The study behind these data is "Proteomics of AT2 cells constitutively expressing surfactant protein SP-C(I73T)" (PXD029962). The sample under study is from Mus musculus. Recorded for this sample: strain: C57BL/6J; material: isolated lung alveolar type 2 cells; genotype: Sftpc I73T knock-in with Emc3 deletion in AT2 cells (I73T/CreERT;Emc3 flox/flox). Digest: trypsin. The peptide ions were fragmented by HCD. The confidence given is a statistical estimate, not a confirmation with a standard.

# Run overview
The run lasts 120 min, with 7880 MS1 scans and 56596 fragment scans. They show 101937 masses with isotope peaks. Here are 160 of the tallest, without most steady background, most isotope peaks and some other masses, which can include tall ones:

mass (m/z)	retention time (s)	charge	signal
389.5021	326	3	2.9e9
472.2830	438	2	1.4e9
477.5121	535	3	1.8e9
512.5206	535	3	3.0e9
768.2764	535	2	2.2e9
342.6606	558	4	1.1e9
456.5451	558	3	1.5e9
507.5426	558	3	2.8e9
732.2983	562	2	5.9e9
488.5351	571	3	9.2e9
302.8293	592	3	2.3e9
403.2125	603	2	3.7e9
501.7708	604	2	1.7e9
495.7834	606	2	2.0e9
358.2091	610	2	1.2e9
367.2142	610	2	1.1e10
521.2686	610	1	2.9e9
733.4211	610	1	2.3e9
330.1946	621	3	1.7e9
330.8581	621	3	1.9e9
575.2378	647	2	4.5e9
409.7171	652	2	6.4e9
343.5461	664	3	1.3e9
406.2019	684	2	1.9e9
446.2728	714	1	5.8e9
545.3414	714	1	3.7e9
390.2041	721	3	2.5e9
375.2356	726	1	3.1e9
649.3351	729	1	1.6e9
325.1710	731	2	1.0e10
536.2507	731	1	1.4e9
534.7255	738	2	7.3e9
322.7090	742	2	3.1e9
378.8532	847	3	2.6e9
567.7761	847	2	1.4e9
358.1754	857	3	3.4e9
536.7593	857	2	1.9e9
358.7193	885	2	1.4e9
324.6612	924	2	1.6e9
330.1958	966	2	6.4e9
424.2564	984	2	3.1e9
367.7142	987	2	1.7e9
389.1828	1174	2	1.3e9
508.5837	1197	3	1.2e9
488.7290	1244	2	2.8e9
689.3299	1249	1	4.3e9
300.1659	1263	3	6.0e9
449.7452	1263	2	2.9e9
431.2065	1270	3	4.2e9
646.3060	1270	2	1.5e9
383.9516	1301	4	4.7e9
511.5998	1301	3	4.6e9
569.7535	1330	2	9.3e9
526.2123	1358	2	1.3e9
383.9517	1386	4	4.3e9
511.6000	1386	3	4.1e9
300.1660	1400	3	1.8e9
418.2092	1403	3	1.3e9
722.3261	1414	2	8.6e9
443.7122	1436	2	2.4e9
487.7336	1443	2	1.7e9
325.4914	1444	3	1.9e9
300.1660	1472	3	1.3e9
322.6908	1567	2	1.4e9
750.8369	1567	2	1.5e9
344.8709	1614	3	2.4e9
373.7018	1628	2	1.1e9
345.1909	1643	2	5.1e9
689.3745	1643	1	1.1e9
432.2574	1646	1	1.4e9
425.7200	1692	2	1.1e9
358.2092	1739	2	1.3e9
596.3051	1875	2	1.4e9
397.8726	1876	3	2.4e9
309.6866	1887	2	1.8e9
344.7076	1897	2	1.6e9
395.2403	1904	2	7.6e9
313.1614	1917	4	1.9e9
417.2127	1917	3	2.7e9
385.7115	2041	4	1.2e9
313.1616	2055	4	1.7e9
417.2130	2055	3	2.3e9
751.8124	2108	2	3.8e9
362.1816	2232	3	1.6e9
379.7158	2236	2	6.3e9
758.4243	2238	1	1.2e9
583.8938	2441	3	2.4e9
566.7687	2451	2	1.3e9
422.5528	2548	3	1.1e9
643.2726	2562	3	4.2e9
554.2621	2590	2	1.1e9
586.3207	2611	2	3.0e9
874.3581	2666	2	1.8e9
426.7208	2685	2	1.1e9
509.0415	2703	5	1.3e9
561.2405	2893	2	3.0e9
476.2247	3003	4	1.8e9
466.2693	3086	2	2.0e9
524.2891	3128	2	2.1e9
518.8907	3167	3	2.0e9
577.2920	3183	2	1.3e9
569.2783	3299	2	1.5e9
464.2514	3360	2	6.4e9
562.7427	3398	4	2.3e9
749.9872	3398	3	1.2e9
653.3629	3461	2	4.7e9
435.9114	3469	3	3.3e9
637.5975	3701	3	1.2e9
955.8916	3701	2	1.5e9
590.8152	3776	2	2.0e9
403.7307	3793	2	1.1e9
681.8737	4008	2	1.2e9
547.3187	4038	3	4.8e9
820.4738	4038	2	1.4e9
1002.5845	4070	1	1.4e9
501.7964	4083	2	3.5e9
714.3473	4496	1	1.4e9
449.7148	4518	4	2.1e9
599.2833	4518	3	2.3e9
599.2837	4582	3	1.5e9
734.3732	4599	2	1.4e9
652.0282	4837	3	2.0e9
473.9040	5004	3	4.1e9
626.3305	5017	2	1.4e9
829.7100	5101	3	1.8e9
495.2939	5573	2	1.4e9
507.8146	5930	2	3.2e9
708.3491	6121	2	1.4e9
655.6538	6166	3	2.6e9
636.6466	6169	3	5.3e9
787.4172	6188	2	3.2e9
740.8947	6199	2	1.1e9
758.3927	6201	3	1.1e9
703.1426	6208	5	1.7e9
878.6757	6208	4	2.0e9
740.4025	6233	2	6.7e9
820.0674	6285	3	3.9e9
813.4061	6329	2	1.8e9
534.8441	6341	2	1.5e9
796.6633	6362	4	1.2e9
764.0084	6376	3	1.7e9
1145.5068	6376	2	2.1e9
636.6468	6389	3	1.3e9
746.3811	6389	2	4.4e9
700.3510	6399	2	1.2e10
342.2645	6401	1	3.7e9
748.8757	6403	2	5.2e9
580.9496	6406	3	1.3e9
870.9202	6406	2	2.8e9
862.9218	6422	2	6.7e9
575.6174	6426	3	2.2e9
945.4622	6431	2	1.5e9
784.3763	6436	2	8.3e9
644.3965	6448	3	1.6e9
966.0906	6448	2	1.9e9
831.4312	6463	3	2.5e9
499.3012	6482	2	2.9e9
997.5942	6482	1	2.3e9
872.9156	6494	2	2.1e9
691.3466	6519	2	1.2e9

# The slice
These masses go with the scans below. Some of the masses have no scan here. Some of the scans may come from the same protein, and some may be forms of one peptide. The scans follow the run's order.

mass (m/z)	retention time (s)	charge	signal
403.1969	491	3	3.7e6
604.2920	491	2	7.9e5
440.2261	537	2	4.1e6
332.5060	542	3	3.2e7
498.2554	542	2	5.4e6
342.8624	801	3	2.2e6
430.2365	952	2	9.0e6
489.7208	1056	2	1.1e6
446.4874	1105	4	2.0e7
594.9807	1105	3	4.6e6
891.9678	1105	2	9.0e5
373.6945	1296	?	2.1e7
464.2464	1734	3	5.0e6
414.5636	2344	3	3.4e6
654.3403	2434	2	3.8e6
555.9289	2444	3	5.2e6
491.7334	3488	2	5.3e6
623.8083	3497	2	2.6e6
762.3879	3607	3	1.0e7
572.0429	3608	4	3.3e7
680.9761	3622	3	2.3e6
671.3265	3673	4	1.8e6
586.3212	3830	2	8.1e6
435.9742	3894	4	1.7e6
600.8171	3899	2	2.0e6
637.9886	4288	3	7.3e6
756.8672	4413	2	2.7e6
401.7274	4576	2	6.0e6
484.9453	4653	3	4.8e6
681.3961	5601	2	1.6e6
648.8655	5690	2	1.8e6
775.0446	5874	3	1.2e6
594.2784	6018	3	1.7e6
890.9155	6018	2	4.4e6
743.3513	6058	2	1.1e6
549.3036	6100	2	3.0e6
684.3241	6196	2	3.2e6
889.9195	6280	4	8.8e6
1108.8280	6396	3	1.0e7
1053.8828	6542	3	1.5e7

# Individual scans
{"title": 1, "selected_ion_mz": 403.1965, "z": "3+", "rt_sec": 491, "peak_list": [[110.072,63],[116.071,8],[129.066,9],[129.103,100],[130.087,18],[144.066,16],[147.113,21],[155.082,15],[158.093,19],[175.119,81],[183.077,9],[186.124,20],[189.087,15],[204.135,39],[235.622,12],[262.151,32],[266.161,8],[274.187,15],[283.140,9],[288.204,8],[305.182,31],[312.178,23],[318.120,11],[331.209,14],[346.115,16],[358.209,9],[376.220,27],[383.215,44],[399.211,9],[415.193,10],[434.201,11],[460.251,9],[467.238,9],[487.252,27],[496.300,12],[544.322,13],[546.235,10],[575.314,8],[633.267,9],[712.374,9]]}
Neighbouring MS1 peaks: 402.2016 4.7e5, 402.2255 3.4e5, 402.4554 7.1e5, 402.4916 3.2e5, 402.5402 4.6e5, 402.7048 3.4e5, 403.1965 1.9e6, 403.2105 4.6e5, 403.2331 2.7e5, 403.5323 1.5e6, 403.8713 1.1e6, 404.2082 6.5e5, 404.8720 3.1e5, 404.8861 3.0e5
Candidates:
1. GGGKDMSAQATGK: very high, 99%
Protein: Alanine--tRNA ligase, cytoplasmic (Aars1, Q8BGQ7)
Fragment annotation: 129.103 y1-H2O, 130.087 y1-NH3, 147.113 y1, 186.124 y2-H2O, 204.135 y2, 283.140 b4-NH3, 305.182 y3, 358.209 y4-H2O, 376.220 y4, 415.193 b5, 487.252 y5-NH3, 546.235 b6, 575.314 y6, 633.267 b7

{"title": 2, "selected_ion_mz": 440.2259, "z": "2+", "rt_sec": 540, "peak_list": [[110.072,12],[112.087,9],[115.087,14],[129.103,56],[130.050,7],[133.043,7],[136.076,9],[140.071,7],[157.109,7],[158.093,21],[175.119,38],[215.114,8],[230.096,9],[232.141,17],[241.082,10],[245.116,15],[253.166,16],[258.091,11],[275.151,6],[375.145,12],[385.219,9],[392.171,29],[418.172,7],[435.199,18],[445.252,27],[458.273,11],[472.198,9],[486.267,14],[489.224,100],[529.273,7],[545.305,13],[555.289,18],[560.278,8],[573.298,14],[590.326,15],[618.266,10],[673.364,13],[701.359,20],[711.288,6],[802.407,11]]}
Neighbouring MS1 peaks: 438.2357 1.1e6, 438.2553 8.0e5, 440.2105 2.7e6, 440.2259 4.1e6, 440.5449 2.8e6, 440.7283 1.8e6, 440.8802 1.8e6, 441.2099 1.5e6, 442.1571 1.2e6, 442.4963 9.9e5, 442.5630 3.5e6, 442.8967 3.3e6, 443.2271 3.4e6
Candidates:
1. RYN[+0.9840]GGVGR: very high, 99%
Protein: Large ribosomal subunit protein uL22 (Rpl17, Q9CPR4)
Fragment annotation: 112.087 imm R-NH3, 136.076 imm Y, 157.109 y1-H2O, 158.093 y1-NH3, 175.119 y1, 215.114 y2-NH3, 232.141 y2, 418.172 b3-NH3, 435.199 b3, 445.252 y5, 560.278 y6

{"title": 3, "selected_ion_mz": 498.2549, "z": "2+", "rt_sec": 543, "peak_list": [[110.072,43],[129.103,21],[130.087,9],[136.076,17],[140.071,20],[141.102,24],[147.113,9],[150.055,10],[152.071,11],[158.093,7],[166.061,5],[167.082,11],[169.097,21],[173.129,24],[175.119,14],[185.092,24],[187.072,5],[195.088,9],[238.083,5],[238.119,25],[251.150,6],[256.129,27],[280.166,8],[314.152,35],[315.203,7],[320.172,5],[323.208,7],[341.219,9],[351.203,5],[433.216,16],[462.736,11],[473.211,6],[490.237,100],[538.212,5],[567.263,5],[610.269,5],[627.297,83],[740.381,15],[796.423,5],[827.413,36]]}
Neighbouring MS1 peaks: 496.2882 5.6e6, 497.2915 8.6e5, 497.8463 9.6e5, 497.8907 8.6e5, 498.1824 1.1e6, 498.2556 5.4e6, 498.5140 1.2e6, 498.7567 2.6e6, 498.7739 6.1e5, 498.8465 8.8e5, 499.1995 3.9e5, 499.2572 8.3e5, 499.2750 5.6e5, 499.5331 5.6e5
Candidates:
1. APSIHGGSGGR: very high, 99%
Protein: Keratin, type I cytoskeletal 19 (Krt19, P19001) (or a close relative)
Fragment annotation: 110.072 imm H, 141.102 a2, 158.093 y1-NH3, 167.082 int PS-H2O, 169.097 b2, 175.119 y1, 185.092 int PS, 195.088 int HG, 238.119 b3-H2O, 251.150 int IH, 256.129 b3, 314.152 y7 2+, 351.203 b4-H2O, 433.216 y5, 462.736 y10 2+, 473.211 y6-NH3, 490.237 y6, 610.269 y7-NH3, 627.297 y7, 740.381 y8, 827.413 y9

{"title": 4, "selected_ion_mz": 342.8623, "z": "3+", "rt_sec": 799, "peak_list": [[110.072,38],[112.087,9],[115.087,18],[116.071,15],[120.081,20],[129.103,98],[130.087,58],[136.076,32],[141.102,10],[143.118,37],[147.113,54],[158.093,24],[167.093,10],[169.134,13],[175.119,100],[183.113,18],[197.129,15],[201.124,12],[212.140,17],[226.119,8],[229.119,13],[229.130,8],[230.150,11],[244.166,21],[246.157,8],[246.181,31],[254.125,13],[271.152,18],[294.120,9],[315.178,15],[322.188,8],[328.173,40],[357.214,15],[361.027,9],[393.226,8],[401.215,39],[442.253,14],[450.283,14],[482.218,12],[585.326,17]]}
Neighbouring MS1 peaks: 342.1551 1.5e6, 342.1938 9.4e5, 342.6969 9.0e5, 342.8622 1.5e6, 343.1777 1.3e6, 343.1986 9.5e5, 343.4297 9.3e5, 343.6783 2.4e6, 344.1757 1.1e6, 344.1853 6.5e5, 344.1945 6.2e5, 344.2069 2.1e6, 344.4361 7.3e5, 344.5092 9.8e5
Candidates:
1. NRGPQVEVK: very high, 98%
Protein: Periplakin (Ppl, Q9R269)
Fragment annotation: 112.087 imm R-NH3, 129.103 y1-H2O, 130.087 y1-NH3, 147.113 y1, 246.181 y2, 254.125 b2-NH3, 271.152 b2, 328.173 b3, 357.214 y3-H2O, 585.326 y5-NH3

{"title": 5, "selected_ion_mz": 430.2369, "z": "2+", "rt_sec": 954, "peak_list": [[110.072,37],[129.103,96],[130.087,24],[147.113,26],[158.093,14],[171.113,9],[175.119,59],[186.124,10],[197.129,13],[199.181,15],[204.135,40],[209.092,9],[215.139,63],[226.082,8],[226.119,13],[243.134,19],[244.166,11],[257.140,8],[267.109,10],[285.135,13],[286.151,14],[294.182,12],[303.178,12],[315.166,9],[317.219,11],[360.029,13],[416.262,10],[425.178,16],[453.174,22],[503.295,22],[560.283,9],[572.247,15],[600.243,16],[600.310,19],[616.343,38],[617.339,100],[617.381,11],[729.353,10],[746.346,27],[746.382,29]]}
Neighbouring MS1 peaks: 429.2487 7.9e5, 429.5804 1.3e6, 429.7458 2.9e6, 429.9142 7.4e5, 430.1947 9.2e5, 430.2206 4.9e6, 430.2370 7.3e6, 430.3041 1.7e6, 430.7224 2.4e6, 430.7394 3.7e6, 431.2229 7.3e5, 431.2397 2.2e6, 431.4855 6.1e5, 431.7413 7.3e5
Candidates:
1. LENSLQR: very high, 99%
Protein: Periplakin (Ppl, Q9R269)
Fragment annotation: 158.093 y1-NH3, 175.119 y1, 215.139 a2, 243.134 b2, 286.151 y2-NH3, 303.178 y2, 315.166 int NSL, 416.262 y3, 503.295 y4, 600.310 y5-NH3, 617.339 y5, 729.353 y6-NH3, 746.382 y6

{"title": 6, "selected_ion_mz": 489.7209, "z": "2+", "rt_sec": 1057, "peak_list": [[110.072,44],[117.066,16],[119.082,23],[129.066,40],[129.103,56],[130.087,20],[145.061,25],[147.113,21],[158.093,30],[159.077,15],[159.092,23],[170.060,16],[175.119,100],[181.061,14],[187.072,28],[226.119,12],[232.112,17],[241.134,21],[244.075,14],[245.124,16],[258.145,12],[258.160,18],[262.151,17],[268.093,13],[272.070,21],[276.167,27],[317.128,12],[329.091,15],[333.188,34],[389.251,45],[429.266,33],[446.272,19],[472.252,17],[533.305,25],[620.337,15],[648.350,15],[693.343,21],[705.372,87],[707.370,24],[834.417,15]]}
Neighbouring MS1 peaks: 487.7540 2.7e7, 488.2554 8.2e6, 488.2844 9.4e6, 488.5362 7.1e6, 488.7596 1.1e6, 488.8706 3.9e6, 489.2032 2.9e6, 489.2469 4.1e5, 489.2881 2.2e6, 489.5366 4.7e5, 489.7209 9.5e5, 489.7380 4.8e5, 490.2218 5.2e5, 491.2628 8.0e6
Candidates:
1. [-17.0265]-QC[+57.0215]SSSLASR: very high, 99%
Protein: Periplakin (Ppl, Q9R269)
Fragment annotation: 158.093 y1-NH3, 175.119 y1, 244.075 a2, 245.124 y2-NH3, 262.151 y2, 272.070 b2, 333.188 y3, 446.272 y4, 533.305 y5, 620.337 y6, 707.370 y7
Likely co-fragmented peptide: SGEGC[+57.0215]VITR/2 at m/z 489.74, with 145.061 b2, 276.167 y2, 389.251 y3, 648.350 y5, 705.372 y6, 834.417 y7

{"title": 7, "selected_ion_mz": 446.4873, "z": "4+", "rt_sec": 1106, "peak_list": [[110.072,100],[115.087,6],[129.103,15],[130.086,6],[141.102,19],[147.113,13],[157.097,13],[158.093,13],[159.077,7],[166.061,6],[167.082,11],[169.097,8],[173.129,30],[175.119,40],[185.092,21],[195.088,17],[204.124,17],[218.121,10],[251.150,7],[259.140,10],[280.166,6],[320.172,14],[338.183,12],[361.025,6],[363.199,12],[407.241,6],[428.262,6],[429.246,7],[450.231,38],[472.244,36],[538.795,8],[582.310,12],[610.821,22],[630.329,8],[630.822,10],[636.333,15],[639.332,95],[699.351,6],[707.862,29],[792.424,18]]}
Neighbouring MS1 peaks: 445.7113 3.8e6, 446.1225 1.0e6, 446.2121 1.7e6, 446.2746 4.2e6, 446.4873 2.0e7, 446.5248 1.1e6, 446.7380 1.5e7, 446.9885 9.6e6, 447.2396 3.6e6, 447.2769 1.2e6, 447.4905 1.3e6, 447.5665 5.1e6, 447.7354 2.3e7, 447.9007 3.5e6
Compared with scan 3, the neutral mass is about 787.42 Da heavier. Shared peaks include that scan's b2 and y1. Moved by the same mass, divided by the ion's charge: scan 3's y7 2+ to 707.862 (y15 2+ here).
Candidates:
1. APSIHGGSGGR[+14.0157]GVSVSSTR: high, 85%
Protein: Keratin, type I cytoskeletal 19 (Krt19, P19001) (or a close relative)
Fragment annotation: 110.072 imm H, 129.103 int GV-CO, 141.102 a2, 157.097 int GV, 158.093 y1-NH3, 167.082 int PS-H2O, 169.097 b2, 175.119 y1, 185.092 int PS, 195.088 int HG, 251.150 int IH, 259.140 y2-NH3, 320.172 int SIH-H2O, 338.183 int SIH, 363.199 y3, 450.231 y4, 472.244 y15 3+, 538.795 y11 2+, 582.310 y12 2+, 610.821 y13 2+, 630.329 y14-H2O 2+, 630.822 y14-NH3 2+, 636.333 y6, 639.332 y14 2+, 699.351 y15-NH3 2+, 707.862 y15 2+, 792.424 y8

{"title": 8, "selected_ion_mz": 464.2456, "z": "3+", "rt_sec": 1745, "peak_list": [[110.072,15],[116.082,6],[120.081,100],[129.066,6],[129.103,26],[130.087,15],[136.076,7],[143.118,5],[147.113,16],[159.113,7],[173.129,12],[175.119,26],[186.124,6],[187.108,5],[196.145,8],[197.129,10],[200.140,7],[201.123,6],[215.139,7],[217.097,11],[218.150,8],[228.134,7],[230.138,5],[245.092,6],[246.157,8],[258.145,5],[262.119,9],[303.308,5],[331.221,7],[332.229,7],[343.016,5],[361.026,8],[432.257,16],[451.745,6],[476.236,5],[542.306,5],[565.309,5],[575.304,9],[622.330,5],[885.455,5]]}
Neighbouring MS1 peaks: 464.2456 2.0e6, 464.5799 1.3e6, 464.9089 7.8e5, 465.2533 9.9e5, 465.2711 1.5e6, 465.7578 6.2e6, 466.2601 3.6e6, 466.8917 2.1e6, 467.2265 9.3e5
Candidates:
1. FNNLSQQVERR: very high, 99%
Protein: Periplakin (Ppl, Q9R269)
Fragment annotation: 120.081 imm F, 175.119 y1, 245.092 b2-NH3, 262.119 b2, 331.221 y2, 451.745 y7 2+, 542.306 y4-NH3, 565.309 y9 2+, 622.330 y10 2+, 885.455 y7-NH3

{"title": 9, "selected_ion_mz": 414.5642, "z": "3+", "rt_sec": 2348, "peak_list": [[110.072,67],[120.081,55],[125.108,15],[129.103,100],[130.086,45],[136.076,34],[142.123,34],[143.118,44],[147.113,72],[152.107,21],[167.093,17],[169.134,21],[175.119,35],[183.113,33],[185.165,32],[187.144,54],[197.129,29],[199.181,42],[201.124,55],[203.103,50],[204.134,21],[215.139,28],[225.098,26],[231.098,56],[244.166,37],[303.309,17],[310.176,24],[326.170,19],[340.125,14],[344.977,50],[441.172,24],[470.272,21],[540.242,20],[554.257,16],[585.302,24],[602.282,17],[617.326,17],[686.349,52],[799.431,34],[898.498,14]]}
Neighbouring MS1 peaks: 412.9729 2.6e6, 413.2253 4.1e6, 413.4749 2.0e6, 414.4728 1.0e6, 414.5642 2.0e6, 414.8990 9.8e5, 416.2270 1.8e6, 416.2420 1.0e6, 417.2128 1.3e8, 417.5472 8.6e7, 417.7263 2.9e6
Candidates:
1. LTEVLTDSHVK: very high, 99%
Protein: Stalled ribosome sensor GCN1 (Gcn1, E9PVA8)
Fragment annotation: 110.072 imm H, 129.103 y1-H2O, 130.086 y1-NH3, 147.113 y1, 187.144 a2, 197.129 b2-H2O, 215.139 b2, 326.170 b3-H2O, 340.125 int DSH, 441.172 int TDSH, 470.272 y4, 585.302 y5, 686.349 y6, 799.431 y7, 898.498 y8

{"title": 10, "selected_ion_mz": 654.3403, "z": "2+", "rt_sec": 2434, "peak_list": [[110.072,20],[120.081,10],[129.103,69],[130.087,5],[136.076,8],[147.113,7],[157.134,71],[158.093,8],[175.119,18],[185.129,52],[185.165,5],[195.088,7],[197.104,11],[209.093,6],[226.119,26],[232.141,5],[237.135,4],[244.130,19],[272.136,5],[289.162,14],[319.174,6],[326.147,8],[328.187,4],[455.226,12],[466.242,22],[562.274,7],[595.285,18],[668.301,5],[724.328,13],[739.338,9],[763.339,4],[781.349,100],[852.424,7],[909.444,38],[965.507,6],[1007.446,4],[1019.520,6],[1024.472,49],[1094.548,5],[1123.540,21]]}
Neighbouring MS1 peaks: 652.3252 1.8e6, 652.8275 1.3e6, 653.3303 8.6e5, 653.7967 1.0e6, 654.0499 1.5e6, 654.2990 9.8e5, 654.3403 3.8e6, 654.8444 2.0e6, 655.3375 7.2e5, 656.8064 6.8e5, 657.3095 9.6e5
Candidates:
1. GRELLASYENR: very high, 99%
Protein: Periplakin (Ppl, Q9R269)
Fragment annotation: 136.076 imm Y, 158.093 y1-NH3, 175.119 y1, 197.104 b2-NH3, 272.136 y2-NH3, 289.162 y2, 326.147 b3-NH3, 668.301 y5, 739.338 y6, 852.424 y7, 965.507 y8, 1019.520 b9, 1094.548 y9

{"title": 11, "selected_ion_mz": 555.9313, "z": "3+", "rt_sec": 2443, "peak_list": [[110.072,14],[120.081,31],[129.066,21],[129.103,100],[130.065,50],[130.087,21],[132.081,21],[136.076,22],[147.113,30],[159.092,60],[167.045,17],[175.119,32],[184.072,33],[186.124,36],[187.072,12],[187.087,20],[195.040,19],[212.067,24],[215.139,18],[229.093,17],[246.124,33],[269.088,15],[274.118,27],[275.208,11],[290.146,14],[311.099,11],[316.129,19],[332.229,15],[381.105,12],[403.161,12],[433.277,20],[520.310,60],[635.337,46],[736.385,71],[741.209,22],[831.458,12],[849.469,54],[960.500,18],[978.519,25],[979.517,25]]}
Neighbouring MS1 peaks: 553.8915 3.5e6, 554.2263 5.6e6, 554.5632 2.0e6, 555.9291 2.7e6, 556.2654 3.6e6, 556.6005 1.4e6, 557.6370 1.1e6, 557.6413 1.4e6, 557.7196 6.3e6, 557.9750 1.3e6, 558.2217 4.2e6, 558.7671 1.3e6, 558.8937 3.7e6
Candidates:
1. NNGESWELTDSTGKK: very high, 99%
Protein: Periplakin (Ppl, Q9R269)
Fragment annotation: 129.103 y1-H2O, 130.087 y1-NH3, 147.113 y1, 159.092 imm W, 186.124 int GK, 187.072 int GE, 212.067 b2-NH3, 215.139 int LT, 229.093 b2, 246.124 int SW-CO, 269.088 b3-NH3, 274.118 int SW, 275.208 y2, 316.129 int WE, 332.229 y3, 403.161 int ESW, 433.277 y4, 520.310 y5, 635.337 y6, 736.385 y7, 831.458 y8-H2O, 849.469 y8, 960.500 y9-H2O, 978.519 y9, 979.517 y9 iso1

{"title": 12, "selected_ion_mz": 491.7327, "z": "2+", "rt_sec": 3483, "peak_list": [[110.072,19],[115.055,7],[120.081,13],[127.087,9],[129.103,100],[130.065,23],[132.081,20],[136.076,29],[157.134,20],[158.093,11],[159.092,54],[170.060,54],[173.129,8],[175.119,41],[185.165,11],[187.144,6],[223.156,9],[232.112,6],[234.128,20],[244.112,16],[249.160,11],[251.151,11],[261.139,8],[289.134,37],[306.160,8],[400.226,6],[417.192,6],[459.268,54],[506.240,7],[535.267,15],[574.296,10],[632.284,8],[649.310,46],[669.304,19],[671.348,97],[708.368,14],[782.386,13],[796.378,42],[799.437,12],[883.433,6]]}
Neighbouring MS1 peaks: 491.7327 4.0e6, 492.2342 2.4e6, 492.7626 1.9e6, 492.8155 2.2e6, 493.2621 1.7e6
Candidates:
1. WFNTC[+57.0215]VR: very high, 99%
Protein: Valine--tRNA ligase (Vars1, Q9Z1Q9)
Fragment annotation: 120.081 imm F, 158.093 y1-NH3, 159.092 imm W, 175.119 y1, 306.160 a2, 417.192 y3-NH3, 535.267 y4, 632.284 y5-NH3, 649.310 y5, 796.378 y6

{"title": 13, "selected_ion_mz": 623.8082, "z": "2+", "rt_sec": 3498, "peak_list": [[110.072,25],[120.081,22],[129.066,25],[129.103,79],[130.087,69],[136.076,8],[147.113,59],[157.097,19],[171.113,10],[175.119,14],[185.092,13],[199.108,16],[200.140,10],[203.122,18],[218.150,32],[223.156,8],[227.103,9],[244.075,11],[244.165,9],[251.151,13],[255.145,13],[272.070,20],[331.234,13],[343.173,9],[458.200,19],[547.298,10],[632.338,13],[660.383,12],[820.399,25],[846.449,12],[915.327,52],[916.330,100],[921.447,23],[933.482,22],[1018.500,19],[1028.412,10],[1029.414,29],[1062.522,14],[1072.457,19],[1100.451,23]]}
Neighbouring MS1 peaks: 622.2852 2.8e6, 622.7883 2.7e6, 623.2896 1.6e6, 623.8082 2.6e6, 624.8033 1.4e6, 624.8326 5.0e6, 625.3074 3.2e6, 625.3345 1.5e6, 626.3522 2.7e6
Candidates:
1. SPESGELFGAPR: very high, 99%
Protein: Alpha-N-acetylgalactosaminide alpha-2,6-sialyltransferase 2 (St6galnac2, P70277)
Fragment annotation: 120.081 imm F, 157.097 a2, 175.119 y1, 185.092 b2, 255.145 y2-NH3, 547.298 y5, 660.383 y6, 846.449 y8, 933.482 y9, 1062.522 y10

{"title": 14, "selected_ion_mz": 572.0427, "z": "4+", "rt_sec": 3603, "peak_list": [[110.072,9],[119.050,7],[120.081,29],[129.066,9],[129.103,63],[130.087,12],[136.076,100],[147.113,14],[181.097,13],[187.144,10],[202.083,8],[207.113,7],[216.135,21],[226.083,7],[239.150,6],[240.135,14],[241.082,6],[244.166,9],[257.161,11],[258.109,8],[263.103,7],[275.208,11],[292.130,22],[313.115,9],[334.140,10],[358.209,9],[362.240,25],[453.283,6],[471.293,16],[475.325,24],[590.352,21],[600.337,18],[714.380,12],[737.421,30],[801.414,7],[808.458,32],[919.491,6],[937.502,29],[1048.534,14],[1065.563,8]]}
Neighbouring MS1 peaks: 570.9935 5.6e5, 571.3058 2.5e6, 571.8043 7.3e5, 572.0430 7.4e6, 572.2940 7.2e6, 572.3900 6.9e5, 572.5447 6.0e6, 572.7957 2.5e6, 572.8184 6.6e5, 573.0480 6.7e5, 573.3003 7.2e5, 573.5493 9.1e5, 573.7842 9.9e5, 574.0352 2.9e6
Candidates:
1. KQTIENSQGAYQEAFDISKK: very high, 99%
Protein: 14-3-3 protein theta (Ywhaq, P68254)
Fragment annotation: 120.081 imm F, 129.066 int GA, 129.103 y1-H2O, 130.087 y1-NH3, 136.076 imm Y, 147.113 y1, 202.083 int NS, 216.135 int SK, 239.150 b2-H2O, 240.135 b2-NH3, 257.161 b2, 258.109 int QE, 263.103 int FD, 275.208 y2, 292.130 int YQ, 334.140 int AFD, 358.209 b3, 362.240 y3, 453.283 b4-H2O, 471.293 b4, 475.325 y4, 590.352 y5, 600.337 b5, 714.380 b6, 737.421 y6, 801.414 b7, 808.458 y7, 919.491 y8-H2O, 937.502 y8, 1048.534 y9-NH3, 1065.563 y9

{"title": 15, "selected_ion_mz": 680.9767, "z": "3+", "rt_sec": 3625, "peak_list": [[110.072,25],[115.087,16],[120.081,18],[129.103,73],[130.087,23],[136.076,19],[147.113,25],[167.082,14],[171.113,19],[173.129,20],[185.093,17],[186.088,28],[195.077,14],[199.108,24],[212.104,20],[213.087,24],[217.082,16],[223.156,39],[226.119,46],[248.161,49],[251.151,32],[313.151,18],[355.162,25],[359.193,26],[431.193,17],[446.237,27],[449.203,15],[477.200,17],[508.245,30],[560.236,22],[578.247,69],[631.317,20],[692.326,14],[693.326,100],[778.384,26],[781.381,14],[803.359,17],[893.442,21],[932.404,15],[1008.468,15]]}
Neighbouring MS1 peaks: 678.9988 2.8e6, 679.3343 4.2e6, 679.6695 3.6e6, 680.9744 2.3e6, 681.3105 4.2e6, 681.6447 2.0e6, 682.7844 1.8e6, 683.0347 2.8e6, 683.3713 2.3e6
Candidates:
1. TPSYEPQETDSLGQMETK: very high, 99%
Protein: Periplakin (Ppl, Q9R269)
Fragment annotation: 129.103 y1-H2O, 130.087 y1-NH3, 136.076 imm Y, 147.113 y1, 167.082 int PS-H2O, 171.113 a2, 185.093 int PS, 186.088 int GQ, 199.108 b2, 217.082 int TD, 226.119 int PQ, 248.161 y2, 355.162 int EPQ, 359.193 y3-H2O, 431.193 b4-H2O, 449.203 b4, 477.200 int PSYE, 508.245 y4, 560.236 b5-H2O, 578.247 b5, 693.326 y6, 803.359 b7, 893.442 y8, 932.404 b8, 1008.468 y9

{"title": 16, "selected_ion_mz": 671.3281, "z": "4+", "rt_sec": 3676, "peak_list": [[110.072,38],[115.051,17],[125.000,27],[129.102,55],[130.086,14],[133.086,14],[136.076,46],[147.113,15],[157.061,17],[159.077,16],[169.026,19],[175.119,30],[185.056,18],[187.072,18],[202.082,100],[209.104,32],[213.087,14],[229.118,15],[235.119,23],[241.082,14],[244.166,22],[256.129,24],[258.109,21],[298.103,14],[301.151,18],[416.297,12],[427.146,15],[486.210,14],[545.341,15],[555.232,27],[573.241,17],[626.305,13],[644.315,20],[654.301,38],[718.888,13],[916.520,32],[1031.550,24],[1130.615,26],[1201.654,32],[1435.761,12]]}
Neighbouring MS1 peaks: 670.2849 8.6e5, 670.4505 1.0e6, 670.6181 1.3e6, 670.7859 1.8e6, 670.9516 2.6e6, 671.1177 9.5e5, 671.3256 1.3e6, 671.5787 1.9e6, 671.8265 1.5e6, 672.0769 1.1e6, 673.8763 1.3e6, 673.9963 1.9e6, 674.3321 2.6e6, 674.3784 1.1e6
Candidates:
1. SNVEEADAAMAASPHAVDGNTVELKR: high, 90%
Protein: Heterogeneous nuclear ribonucleoprotein A0 (Hnrnpa0, Q9CX86)
Fragment annotation: 110.072 imm H, 175.119 y1, 185.056 b2-NH3, 202.082 b2, 256.129 int ASP, 258.109 int ADA, 301.151 b3, 416.297 y3, 545.341 y4, 916.520 y8, 1031.550 y9, 1130.615 y10, 1201.654 y11, 1435.761 y13

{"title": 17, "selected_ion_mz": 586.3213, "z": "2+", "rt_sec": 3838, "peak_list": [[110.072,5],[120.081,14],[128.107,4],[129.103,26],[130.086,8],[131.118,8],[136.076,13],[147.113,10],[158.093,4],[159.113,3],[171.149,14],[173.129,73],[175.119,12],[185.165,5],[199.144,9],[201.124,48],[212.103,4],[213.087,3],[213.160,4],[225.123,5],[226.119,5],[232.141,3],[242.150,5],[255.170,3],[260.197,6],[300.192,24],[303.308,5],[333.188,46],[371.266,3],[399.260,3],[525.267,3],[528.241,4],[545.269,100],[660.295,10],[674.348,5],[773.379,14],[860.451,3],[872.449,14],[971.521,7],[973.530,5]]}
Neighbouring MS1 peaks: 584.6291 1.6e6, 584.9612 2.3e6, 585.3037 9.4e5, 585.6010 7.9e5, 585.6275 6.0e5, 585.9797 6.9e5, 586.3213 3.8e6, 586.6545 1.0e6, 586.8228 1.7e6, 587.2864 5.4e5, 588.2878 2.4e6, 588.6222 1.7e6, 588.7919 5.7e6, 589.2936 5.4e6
Candidates:
1. SIVVIDPDTGR: very high, 99%
Protein: Periplakin (Ppl, Q9R269)
Fragment annotation: 158.093 y1-NH3, 171.149 int VV-CO, 173.129 a2, 175.119 y1, 185.165 int IV-CO, 199.144 int VV, 201.124 b2, 213.087 int DP, 213.160 int IV, 232.141 y2, 300.192 b3, 333.188 y3, 371.266 a4, 399.260 b4, 528.241 y5-NH3, 545.269 y5, 660.295 y6, 773.379 y7, 872.449 y8, 971.521 y9

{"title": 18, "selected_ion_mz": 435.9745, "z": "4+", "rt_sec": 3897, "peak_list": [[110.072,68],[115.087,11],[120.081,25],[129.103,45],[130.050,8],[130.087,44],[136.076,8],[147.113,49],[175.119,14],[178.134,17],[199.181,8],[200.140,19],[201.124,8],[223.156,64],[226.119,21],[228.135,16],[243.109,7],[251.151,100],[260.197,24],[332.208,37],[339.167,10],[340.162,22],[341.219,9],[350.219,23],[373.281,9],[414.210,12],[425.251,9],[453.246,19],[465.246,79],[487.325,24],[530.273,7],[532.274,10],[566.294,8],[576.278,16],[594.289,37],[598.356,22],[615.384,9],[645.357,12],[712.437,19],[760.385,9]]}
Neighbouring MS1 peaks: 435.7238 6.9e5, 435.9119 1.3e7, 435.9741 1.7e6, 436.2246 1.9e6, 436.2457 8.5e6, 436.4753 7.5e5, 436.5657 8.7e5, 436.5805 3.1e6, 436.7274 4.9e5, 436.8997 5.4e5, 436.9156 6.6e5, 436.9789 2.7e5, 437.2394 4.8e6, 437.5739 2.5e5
Candidates:
1. RQELEAMASELQAHK: low, 45%
Protein: Periplakin (Ppl, Q9R269), if the peptide is right
Fragment annotation: 110.072 imm H, 129.103 y1-H2O, 130.087 y1-NH3, 147.113 y1, 414.210 b3
Likely co-fragmented peptide: HLVDEPQNLIK/3 at m/z 435.91, with 251.151 b2, 260.197 y2, 350.219 b3, 373.281 y3, 465.246 b4, 487.325 y4, 594.289 b5, 615.384 y5, 712.437 y6

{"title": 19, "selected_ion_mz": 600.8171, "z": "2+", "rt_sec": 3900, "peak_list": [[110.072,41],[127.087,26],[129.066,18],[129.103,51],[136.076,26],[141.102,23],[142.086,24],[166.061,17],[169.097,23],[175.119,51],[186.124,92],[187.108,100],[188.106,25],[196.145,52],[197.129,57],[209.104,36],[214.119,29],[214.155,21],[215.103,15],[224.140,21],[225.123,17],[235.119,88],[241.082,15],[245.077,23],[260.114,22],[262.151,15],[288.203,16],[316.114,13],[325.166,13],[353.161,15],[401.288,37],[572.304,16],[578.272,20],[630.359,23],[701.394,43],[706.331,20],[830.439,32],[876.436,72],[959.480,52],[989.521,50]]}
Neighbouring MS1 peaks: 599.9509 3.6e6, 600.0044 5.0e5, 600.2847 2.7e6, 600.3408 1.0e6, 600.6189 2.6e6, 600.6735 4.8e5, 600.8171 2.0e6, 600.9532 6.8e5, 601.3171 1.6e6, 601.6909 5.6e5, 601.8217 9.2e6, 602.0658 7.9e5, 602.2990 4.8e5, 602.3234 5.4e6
Candidates:
1. QLEEANDLLR: very high, 99%
Protein: Rho-associated protein kinase 1 (Rock1, P70335)
Fragment annotation: 175.119 y1, 214.155 a2, 224.140 b2-H2O, 225.123 b2-NH3, 288.203 y2, 401.288 y3, 630.359 y5, 701.394 y6, 830.439 y7, 959.480 y8

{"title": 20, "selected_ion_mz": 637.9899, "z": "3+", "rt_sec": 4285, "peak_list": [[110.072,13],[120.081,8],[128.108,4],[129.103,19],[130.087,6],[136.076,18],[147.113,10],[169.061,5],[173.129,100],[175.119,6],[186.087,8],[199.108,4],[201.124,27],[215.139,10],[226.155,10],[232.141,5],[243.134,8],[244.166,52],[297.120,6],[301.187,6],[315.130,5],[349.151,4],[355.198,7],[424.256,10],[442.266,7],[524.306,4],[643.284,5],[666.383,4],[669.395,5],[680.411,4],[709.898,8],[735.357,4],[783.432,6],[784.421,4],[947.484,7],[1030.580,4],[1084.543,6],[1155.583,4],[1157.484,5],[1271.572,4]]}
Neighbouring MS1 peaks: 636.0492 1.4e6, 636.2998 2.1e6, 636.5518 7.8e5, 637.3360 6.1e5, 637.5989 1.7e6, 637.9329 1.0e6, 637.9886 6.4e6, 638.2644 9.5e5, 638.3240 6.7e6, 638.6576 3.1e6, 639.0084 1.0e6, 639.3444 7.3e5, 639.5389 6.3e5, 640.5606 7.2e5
Candidates:
1. SLLEGQEAHYN[+0.9840]NLPTPK: high, 95%
Protein: Keratin, type I cytoskeletal 19 (Krt19, P19001) (or a close relative)
Fragment annotation: 110.072 imm H, 129.103 y1-H2O, 130.087 y1-NH3, 136.076 imm Y, 147.113 y1, 173.129 a2, 186.087 int GQ, 199.108 int PT, 201.124 b2, 215.139 int LE-CO, 226.155 y2-H2O, 243.134 int LE, 244.166 y2, 297.120 int EGQ-H2O, 315.130 int EGQ, 424.256 y4-H2O, 442.266 y4, 669.395 y6, 735.357 y13 2+, 784.421 y7, 947.484 y8, 1084.543 y9, 1155.583 y10

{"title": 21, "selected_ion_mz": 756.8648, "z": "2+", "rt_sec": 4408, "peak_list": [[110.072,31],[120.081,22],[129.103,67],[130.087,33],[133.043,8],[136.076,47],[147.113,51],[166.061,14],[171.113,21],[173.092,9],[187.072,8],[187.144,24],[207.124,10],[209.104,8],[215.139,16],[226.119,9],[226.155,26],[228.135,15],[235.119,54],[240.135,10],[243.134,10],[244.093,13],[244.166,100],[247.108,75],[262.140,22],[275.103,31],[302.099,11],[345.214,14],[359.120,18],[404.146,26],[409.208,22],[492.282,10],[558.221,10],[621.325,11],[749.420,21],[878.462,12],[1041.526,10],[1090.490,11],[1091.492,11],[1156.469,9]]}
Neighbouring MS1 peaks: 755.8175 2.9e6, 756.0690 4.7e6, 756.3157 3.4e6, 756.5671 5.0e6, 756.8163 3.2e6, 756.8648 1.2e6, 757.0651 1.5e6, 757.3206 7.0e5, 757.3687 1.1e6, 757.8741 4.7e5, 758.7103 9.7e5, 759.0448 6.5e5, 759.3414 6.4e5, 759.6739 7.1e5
Candidates:
1. IGGEDYEKEFTPK: very high, 99%
Protein: Indolethylamine N-methyltransferase (Inmt, P40936)
Fragment annotation: 120.081 imm F, 129.103 y1-H2O, 130.087 y1-NH3, 136.076 imm Y, 147.113 y1, 171.113 b2, 226.155 y2-H2O, 228.135 b3, 244.093 int GGE, 244.166 y2, 302.099 int GED, 345.214 y3, 359.120 int GGED, 492.282 y4, 621.325 y5, 749.420 y6, 878.462 y7, 1041.526 y8

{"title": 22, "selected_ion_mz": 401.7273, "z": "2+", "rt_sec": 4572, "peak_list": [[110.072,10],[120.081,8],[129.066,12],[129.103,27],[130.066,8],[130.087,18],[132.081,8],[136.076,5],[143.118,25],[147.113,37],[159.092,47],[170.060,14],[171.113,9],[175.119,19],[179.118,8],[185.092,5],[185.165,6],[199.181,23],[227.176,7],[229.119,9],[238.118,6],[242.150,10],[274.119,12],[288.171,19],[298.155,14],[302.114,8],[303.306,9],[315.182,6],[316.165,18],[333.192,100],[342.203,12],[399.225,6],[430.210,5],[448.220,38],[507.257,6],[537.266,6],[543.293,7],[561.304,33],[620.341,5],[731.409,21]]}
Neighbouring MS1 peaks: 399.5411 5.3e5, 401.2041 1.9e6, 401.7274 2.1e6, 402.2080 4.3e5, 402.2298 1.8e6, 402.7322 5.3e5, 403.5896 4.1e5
Candidates:
1. AGLIDWK: very high, 99%
Protein: Periplakin (Ppl, Q9R269)
Fragment annotation: 129.066 b2, 129.103 y1-H2O, 130.087 y1-NH3, 143.118 int GL-CO, 147.113 y1, 159.092 imm W, 171.113 int GL, 199.181 int LI-CO, 227.176 int LI, 229.119 int ID, 242.150 b3, 274.119 int DW-CO, 302.114 int DW, 315.182 y2-H2O, 316.165 y2-NH3, 333.192 y2, 342.203 int LID, 399.225 int GLID, 430.210 y3-H2O, 448.220 y3, 543.293 y4-H2O, 561.304 y4, 731.409 y6

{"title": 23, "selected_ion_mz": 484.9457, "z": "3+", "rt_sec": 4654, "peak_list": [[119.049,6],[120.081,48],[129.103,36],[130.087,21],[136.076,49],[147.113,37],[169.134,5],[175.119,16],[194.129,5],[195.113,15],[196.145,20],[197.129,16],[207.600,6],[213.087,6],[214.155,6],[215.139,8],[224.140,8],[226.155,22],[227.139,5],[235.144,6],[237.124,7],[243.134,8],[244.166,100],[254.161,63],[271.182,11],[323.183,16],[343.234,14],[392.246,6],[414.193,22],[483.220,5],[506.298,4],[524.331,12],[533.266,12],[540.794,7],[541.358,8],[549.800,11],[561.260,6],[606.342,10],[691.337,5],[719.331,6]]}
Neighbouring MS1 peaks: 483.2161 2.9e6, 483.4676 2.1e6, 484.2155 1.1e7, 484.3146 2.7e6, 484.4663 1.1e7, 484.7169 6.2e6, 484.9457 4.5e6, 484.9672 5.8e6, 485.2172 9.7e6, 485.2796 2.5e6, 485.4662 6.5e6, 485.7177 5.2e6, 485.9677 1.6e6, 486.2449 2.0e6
Candidates:
1. QLLEGELEPLRR: high, 90%
Protein: Periplakin (Ppl, Q9R269)
Fragment annotation: 175.119 y1, 214.155 a2, 224.140 b2-H2O, 271.182 y4 2+, 392.246 y6 2+, 524.331 y4-NH3, 540.794 y9-H2O 2+, 541.358 y4, 549.800 y9 2+, 606.342 y10 2+

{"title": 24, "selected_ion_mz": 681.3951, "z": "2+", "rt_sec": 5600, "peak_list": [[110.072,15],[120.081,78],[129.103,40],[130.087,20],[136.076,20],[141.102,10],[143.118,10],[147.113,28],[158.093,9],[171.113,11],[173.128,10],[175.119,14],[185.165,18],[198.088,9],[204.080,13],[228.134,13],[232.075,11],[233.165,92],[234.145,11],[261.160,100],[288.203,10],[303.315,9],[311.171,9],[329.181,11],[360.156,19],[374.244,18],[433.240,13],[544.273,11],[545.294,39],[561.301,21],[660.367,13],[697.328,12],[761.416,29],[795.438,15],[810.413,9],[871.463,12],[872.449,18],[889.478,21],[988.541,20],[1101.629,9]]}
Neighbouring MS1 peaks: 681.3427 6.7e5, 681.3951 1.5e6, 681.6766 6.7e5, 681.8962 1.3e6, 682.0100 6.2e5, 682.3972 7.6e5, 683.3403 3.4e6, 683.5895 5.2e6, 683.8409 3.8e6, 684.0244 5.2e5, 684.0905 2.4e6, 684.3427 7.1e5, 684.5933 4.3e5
Candidates:
1. LFLVQTVQQASK: very high, 99%
Protein: Latexin (Lxn, P70202)
Fragment annotation: 120.081 imm F, 129.103 y1-H2O, 130.087 y1-NH3, 147.113 y1, 228.134 int VQ, 233.165 a2, 234.145 y2, 261.160 b2, 311.171 int VQT-H2O, 329.181 int VQT, 374.244 b3, 433.240 y4, 544.273 y5-NH3, 561.301 y5, 660.367 y6, 761.416 y7, 871.463 y8-H2O, 872.449 y8-NH3, 889.478 y8, 988.541 y9, 1101.629 y10

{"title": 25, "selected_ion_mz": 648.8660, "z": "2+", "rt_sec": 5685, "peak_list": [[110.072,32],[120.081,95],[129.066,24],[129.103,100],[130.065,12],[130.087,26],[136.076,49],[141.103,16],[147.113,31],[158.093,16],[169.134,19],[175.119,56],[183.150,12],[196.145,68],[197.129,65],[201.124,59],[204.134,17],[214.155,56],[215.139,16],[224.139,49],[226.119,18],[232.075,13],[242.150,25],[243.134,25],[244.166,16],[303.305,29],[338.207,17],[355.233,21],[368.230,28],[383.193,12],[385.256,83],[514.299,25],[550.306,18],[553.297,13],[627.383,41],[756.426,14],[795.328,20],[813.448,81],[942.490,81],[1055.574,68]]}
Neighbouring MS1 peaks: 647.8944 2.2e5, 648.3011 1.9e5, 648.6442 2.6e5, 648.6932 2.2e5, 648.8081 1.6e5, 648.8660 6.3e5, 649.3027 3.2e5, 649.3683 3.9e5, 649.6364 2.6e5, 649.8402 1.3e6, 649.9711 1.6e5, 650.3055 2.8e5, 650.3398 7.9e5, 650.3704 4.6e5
Candidates:
1. QLLEGELEPLR: very high, 99%
Protein: Periplakin (Ppl, Q9R269)
Fragment annotation: 158.093 y1-NH3, 175.119 y1, 214.155 a2, 215.139 int LE-CO, 224.139 b2-H2O, 242.150 b2, 243.134 int LE, 338.207 b3-NH3, 355.233 b3, 368.230 y3-NH3, 385.256 y3, 514.299 y4, 627.383 y5, 756.426 y6, 813.448 y7, 942.490 y8, 1055.574 y9

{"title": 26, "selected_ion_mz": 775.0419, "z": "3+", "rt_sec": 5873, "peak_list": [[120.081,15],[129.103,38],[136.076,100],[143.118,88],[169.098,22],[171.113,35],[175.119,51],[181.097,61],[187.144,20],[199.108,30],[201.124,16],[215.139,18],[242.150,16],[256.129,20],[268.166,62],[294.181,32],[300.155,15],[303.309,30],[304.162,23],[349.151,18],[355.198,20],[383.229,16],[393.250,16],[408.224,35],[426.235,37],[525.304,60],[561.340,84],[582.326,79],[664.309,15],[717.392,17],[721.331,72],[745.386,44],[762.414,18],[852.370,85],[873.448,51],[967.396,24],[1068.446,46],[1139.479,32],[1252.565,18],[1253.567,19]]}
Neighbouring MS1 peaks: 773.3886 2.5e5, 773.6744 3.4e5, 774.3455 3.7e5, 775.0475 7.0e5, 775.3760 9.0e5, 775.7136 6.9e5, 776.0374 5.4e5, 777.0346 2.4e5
Candidates:
1. [+57.0215]-IPSAVGYQPTLATDMGTMQER: high, 90%
Protein: ATP synthase F(1) complex catalytic subunit beta, mitochondrial (Atp5f1b, P56480)
Fragment annotation: 136.076 imm Y, 143.118 a1, 171.113 b1, 175.119 y1, 181.097 int PT-H2O, 187.144 int TL-CO, 199.108 int PT, 215.139 int TL, 256.129 int PSA, 268.166 b2, 304.162 y2, 349.151 int GYQ, 355.198 b3, 383.229 int PTLA, 408.224 b4-H2O, 426.235 b4, 525.304 b5, 582.326 b6, 664.309 y5, 717.392 a7, 721.331 y6, 745.386 b7, 852.370 y7, 873.448 b8, 967.396 y8, 1068.446 y9, 1139.479 y10, 1252.565 y11, 1253.567 y11 iso1

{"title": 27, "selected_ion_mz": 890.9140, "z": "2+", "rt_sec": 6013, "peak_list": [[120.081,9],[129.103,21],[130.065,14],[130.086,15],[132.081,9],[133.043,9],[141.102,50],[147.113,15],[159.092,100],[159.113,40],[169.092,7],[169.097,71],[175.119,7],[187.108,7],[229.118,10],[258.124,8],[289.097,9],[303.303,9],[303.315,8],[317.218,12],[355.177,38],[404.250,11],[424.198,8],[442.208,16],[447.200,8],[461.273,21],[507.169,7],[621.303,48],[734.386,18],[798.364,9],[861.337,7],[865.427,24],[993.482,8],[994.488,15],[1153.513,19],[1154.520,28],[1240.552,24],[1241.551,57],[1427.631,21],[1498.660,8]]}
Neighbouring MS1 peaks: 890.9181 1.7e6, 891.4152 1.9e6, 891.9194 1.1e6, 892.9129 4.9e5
Candidates:
1. SVPAWSC[+57.0215]QMIC[+57.0215]GSGLK: very high, 99%
Protein: Acetyl-CoA acetyltransferase, cytosolic (Acat2, Q8CAY6)
Fragment annotation: 129.103 y1-H2O, 130.086 y1-NH3, 133.043 imm C(cam), 147.113 y1, 159.092 imm W, 159.113 a2, 169.097 b2-H2O, 187.108 b2, 258.124 int AW, 289.097 int C[+57.0215]Q, 317.218 y3, 355.177 int PAW, 404.250 y4, 442.208 int PAWS, 461.273 y5, 507.169 int SC[+57.0215]QM, 621.303 y6, 734.386 y7, 865.427 y8, 993.482 y9, 1153.513 y10, 1240.552 y11

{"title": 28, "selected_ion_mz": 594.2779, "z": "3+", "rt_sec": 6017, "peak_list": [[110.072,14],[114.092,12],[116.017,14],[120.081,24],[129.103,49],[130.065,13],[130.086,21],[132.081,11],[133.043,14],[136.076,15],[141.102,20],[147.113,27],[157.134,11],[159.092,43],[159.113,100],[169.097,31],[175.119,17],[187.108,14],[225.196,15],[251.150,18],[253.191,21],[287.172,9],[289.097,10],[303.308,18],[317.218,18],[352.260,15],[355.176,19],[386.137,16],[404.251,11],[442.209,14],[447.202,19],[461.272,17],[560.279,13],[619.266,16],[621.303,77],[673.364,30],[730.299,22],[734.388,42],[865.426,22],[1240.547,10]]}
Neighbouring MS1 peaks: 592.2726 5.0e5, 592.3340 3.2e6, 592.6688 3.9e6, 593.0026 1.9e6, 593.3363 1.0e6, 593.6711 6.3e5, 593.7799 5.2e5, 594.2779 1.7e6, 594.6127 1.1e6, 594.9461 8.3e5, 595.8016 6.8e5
Same neutral mass as scan 27, in a different charge state and at about the same time. Shared peaks include that scan's y1, y3, y4, y5, y6, y7, y8 and y11.
Candidates:
1. SVPAWSC[+57.0215]QMIC[+57.0215]GSGLK: very high, 99%
Protein: Acetyl-CoA acetyltransferase, cytosolic (Acat2, Q8CAY6)
Fragment annotation: 129.103 y1-H2O, 130.086 y1-NH3, 133.043 imm C(cam), 147.113 y1, 159.092 imm W, 159.113 y3 2+, 169.097 b2-H2O, 187.108 b2, 289.097 int C[+57.0215]Q, 317.218 y3, 355.176 int PAW, 404.251 y4, 442.209 int PAWS, 461.272 y5, 621.303 y6, 730.299 int PAWSC[+57.0215]Q, 734.388 y7, 865.426 y8, 1240.547 y11

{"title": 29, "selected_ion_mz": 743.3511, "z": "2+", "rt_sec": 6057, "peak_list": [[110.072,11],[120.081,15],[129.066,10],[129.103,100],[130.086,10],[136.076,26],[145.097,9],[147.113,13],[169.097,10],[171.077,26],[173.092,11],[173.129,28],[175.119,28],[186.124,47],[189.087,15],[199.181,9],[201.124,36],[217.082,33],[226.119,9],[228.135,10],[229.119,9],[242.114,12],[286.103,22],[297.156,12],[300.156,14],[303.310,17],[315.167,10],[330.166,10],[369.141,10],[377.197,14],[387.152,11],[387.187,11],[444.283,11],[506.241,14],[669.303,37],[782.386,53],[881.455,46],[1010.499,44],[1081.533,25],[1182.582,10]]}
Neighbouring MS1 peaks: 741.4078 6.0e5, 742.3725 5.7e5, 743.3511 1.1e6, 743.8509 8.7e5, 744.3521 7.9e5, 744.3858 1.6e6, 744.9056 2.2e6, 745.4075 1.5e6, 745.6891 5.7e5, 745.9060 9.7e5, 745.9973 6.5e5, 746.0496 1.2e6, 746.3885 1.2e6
Candidates:
1. TDSTAEVIYEAMR: very high, 99%
Protein: DCC-interacting protein 13-beta (Appl2, Q8K3G9)
Fragment annotation: 136.076 imm Y, 145.097 int TA-CO, 173.092 int TA, 175.119 y1, 189.087 a2, 201.124 int EV-CO, 217.082 b2, 229.119 int EV, 286.103 b3-H2O, 300.156 int AEV, 377.197 y3, 387.152 b4-H2O, 506.241 y4, 669.303 y5, 782.386 y6, 881.455 y7, 1010.499 y8, 1081.533 y9, 1182.582 y10

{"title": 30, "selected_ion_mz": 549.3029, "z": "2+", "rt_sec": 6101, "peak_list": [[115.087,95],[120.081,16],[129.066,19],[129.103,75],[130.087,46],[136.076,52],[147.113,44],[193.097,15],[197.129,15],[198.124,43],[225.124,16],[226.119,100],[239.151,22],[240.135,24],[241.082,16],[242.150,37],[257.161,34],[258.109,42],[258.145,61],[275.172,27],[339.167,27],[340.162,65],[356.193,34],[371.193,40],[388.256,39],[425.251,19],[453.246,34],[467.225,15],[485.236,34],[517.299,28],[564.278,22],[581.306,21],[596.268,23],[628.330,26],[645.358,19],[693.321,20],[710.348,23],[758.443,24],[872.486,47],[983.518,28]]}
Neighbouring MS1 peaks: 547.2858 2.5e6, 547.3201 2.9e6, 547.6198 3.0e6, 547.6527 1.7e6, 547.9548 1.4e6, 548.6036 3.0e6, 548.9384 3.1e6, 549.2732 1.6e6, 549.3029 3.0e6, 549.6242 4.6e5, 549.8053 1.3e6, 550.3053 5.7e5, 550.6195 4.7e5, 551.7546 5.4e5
Candidates:
1. PQNLQELQK: very high, 99%
Protein: Indolethylamine N-methyltransferase (Inmt, P40936)
Fragment annotation: 129.103 y1-H2O, 130.087 y1-NH3, 147.113 y1, 198.124 a2, 226.119 b2, 242.150 int LQ, 257.161 y2-H2O, 258.109 int QE, 258.145 y2-NH3, 275.172 y2, 340.162 b3, 356.193 int QNL, 371.193 int LQE, 388.256 y3, 425.251 a4, 453.246 b4, 485.236 int NLQE, 517.299 y4, 564.278 b5-NH3, 581.306 b5, 628.330 y5-NH3, 645.358 y5, 693.321 b6-NH3, 710.348 b6, 758.443 y6, 872.486 y7, 983.518 y8-NH3

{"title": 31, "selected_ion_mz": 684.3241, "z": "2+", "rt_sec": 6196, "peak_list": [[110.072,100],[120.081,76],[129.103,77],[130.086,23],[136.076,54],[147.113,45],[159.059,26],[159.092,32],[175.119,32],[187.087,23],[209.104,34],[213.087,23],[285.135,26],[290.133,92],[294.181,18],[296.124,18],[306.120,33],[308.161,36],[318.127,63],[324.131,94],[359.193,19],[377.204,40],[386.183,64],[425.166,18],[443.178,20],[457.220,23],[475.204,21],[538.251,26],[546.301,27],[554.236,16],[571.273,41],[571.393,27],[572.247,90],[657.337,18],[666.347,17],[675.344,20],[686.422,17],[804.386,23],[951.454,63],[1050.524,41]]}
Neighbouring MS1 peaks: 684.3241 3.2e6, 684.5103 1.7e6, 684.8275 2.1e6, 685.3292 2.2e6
Candidates:
1. MWVFEETVNGR: very high, 99%
Protein: Glycerol-3-phosphate dehydrogenase 1-like protein (Gpd1l, Q3ULJ0)
Fragment annotation: 120.081 imm F, 159.092 imm W, 175.119 y1, 290.133 a2, 318.127 b2, 546.301 y5, 657.337 y6-H2O, 675.344 y6, 804.386 y7, 951.454 y8, 1050.524 y9

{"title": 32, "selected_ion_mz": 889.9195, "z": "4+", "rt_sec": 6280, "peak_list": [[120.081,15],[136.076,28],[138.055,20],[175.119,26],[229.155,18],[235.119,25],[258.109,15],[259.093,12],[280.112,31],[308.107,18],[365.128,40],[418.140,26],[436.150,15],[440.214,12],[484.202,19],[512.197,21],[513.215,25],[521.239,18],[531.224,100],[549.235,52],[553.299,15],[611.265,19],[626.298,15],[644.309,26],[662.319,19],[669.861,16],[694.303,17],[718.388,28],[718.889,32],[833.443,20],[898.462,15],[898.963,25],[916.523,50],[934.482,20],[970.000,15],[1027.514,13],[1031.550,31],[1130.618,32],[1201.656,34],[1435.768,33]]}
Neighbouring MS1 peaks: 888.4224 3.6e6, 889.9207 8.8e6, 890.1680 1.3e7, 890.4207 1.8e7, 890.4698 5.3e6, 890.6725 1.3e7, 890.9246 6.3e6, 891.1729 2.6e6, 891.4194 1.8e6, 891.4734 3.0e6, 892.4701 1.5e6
Compared with scan 16, the neutral mass is about 874.37 Da heavier. The peaks in common include scan 16's y1, y8, y9, y10, y11 and y13.
Candidates:
1. C[+57.0215]FGFVTYSNVEEADAAMAASPHAVDGNTVELKR: high, 90%
Protein: Heterogeneous nuclear ribonucleoprotein A0 (Hnrnpa0, Q9CX86)
Fragment annotation: 120.081 imm F, 136.076 imm Y, 175.119 y1, 235.119 int PH, 258.109 int ADA, 259.093 int EE, 280.112 a2, 308.107 b2, 365.128 b3, 484.202 a4, 512.197 b4, 611.265 b5, 669.861 y12 2+, 694.303 b6-H2O, 718.388 y13 2+, 718.889 y13 2+ iso1, 898.462 y17 2+, 898.963 y17 2+ iso1, 916.523 y8, 1031.550 y9, 1130.618 y10, 1201.656 y11, 1435.768 y13

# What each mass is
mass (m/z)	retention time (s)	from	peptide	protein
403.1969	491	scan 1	GGGKDMSAQATGK	Aars1
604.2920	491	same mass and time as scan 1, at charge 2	GGGKDMSAQATGK	Aars1
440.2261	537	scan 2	RYN[+0.9840]GGVGR	Rpl17
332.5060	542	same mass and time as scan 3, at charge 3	APSIHGGSGGR	Krt19 (or a close relative)
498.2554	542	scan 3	APSIHGGSGGR	Krt19 (or a close relative)
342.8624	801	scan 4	NRGPQVEVK	Ppl
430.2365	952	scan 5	LENSLQR	Ppl
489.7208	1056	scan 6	[-17.0265]-QC[+57.0215]SSSLASR	Ppl
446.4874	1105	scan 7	APSIHGGSGGR[+14.0157]GVSVSSTR	Krt19 (or a close relative)
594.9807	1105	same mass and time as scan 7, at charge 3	APSIHGGSGGR[+14.0157]GVSVSSTR	Krt19 (or a close relative)
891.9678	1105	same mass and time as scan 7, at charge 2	APSIHGGSGGR[+14.0157]GVSVSSTR	Krt19 (or a close relative)
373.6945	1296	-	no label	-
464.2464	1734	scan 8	FNNLSQQVERR	Ppl
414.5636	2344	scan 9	LTEVLTDSHVK	Gcn1
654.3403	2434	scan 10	GRELLASYENR	Ppl
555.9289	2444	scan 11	NNGESWELTDSTGKK	Ppl
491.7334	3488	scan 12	WFNTC[+57.0215]VR	Vars1
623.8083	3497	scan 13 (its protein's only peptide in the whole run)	SPESGELFGAPR	St6galnac2 (rests on one peptide)
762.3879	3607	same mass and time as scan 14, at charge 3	KQTIENSQGAYQEAFDISKK	Ywhaq
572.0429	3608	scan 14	KQTIENSQGAYQEAFDISKK	Ywhaq
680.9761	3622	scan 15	TPSYEPQETDSLGQMETK	Ppl
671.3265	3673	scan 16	SNVEEADAAMAASPHAVDGNTVELKR	Hnrnpa0
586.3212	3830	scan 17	SIVVIDPDTGR	Ppl
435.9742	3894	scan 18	RQELEAMASELQAHK (only a guess)	Ppl, if the peptide is right
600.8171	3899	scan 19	QLEEANDLLR	Rock1
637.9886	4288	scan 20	SLLEGQEAHYN[+0.9840]NLPTPK	Krt19 (or a close relative)
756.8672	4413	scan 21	IGGEDYEKEFTPK	Inmt
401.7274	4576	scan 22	AGLIDWK	Ppl
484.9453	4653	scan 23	QLLEGELEPLRR	Ppl
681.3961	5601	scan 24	LFLVQTVQQASK	Lxn
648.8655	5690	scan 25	QLLEGELEPLR	Ppl
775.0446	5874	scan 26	[+57.0215]-IPSAVGYQPTLATDMGTMQER	Atp5f1b
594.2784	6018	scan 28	SVPAWSC[+57.0215]QMIC[+57.0215]GSGLK	Acat2
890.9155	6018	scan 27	SVPAWSC[+57.0215]QMIC[+57.0215]GSGLK	Acat2
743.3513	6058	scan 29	TDSTAEVIYEAMR	Appl2
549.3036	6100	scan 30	PQNLQELQK	Inmt
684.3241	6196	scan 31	MWVFEETVNGR	Gpd1l
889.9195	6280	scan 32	C[+57.0215]FGFVTYSNVEEADAAMAASPHAVDGNTVELKR	Hnrnpa0
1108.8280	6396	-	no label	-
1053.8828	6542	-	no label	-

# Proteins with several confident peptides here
- Scans 3, 7 and 20: 3 peptides of Keratin, type I cytoskeletal 19 (Krt19, P19001). These scans cover residues 33-51 and 385-401 of its 403 residues.
- Scans 4, 5, 6, 8, 10, 11, 15, 17, 22, 23 and 25: 11 peptides of Periplakin (Ppl, Q9R269). These scans cover residues 426-440, 615-632, 679-687, 709-719, 747-764, 1219-1227, 1473-1484, 1656-1666 and 1676-1682 of its 1755 residues. Scan 18 may belong here too.
- Scans 16 and 32: 2 peptides of Heterogeneous nuclear ribonucleoprotein A0 (Hnrnpa0, Q9CX86). These scans cover residues 49-81 of its 305 residues.
- Scans 21 and 30: 2 peptides of Indolethylamine N-methyltransferase (Inmt, P40936). These scans cover residues 7-19 and 89-97 of its 264 residues.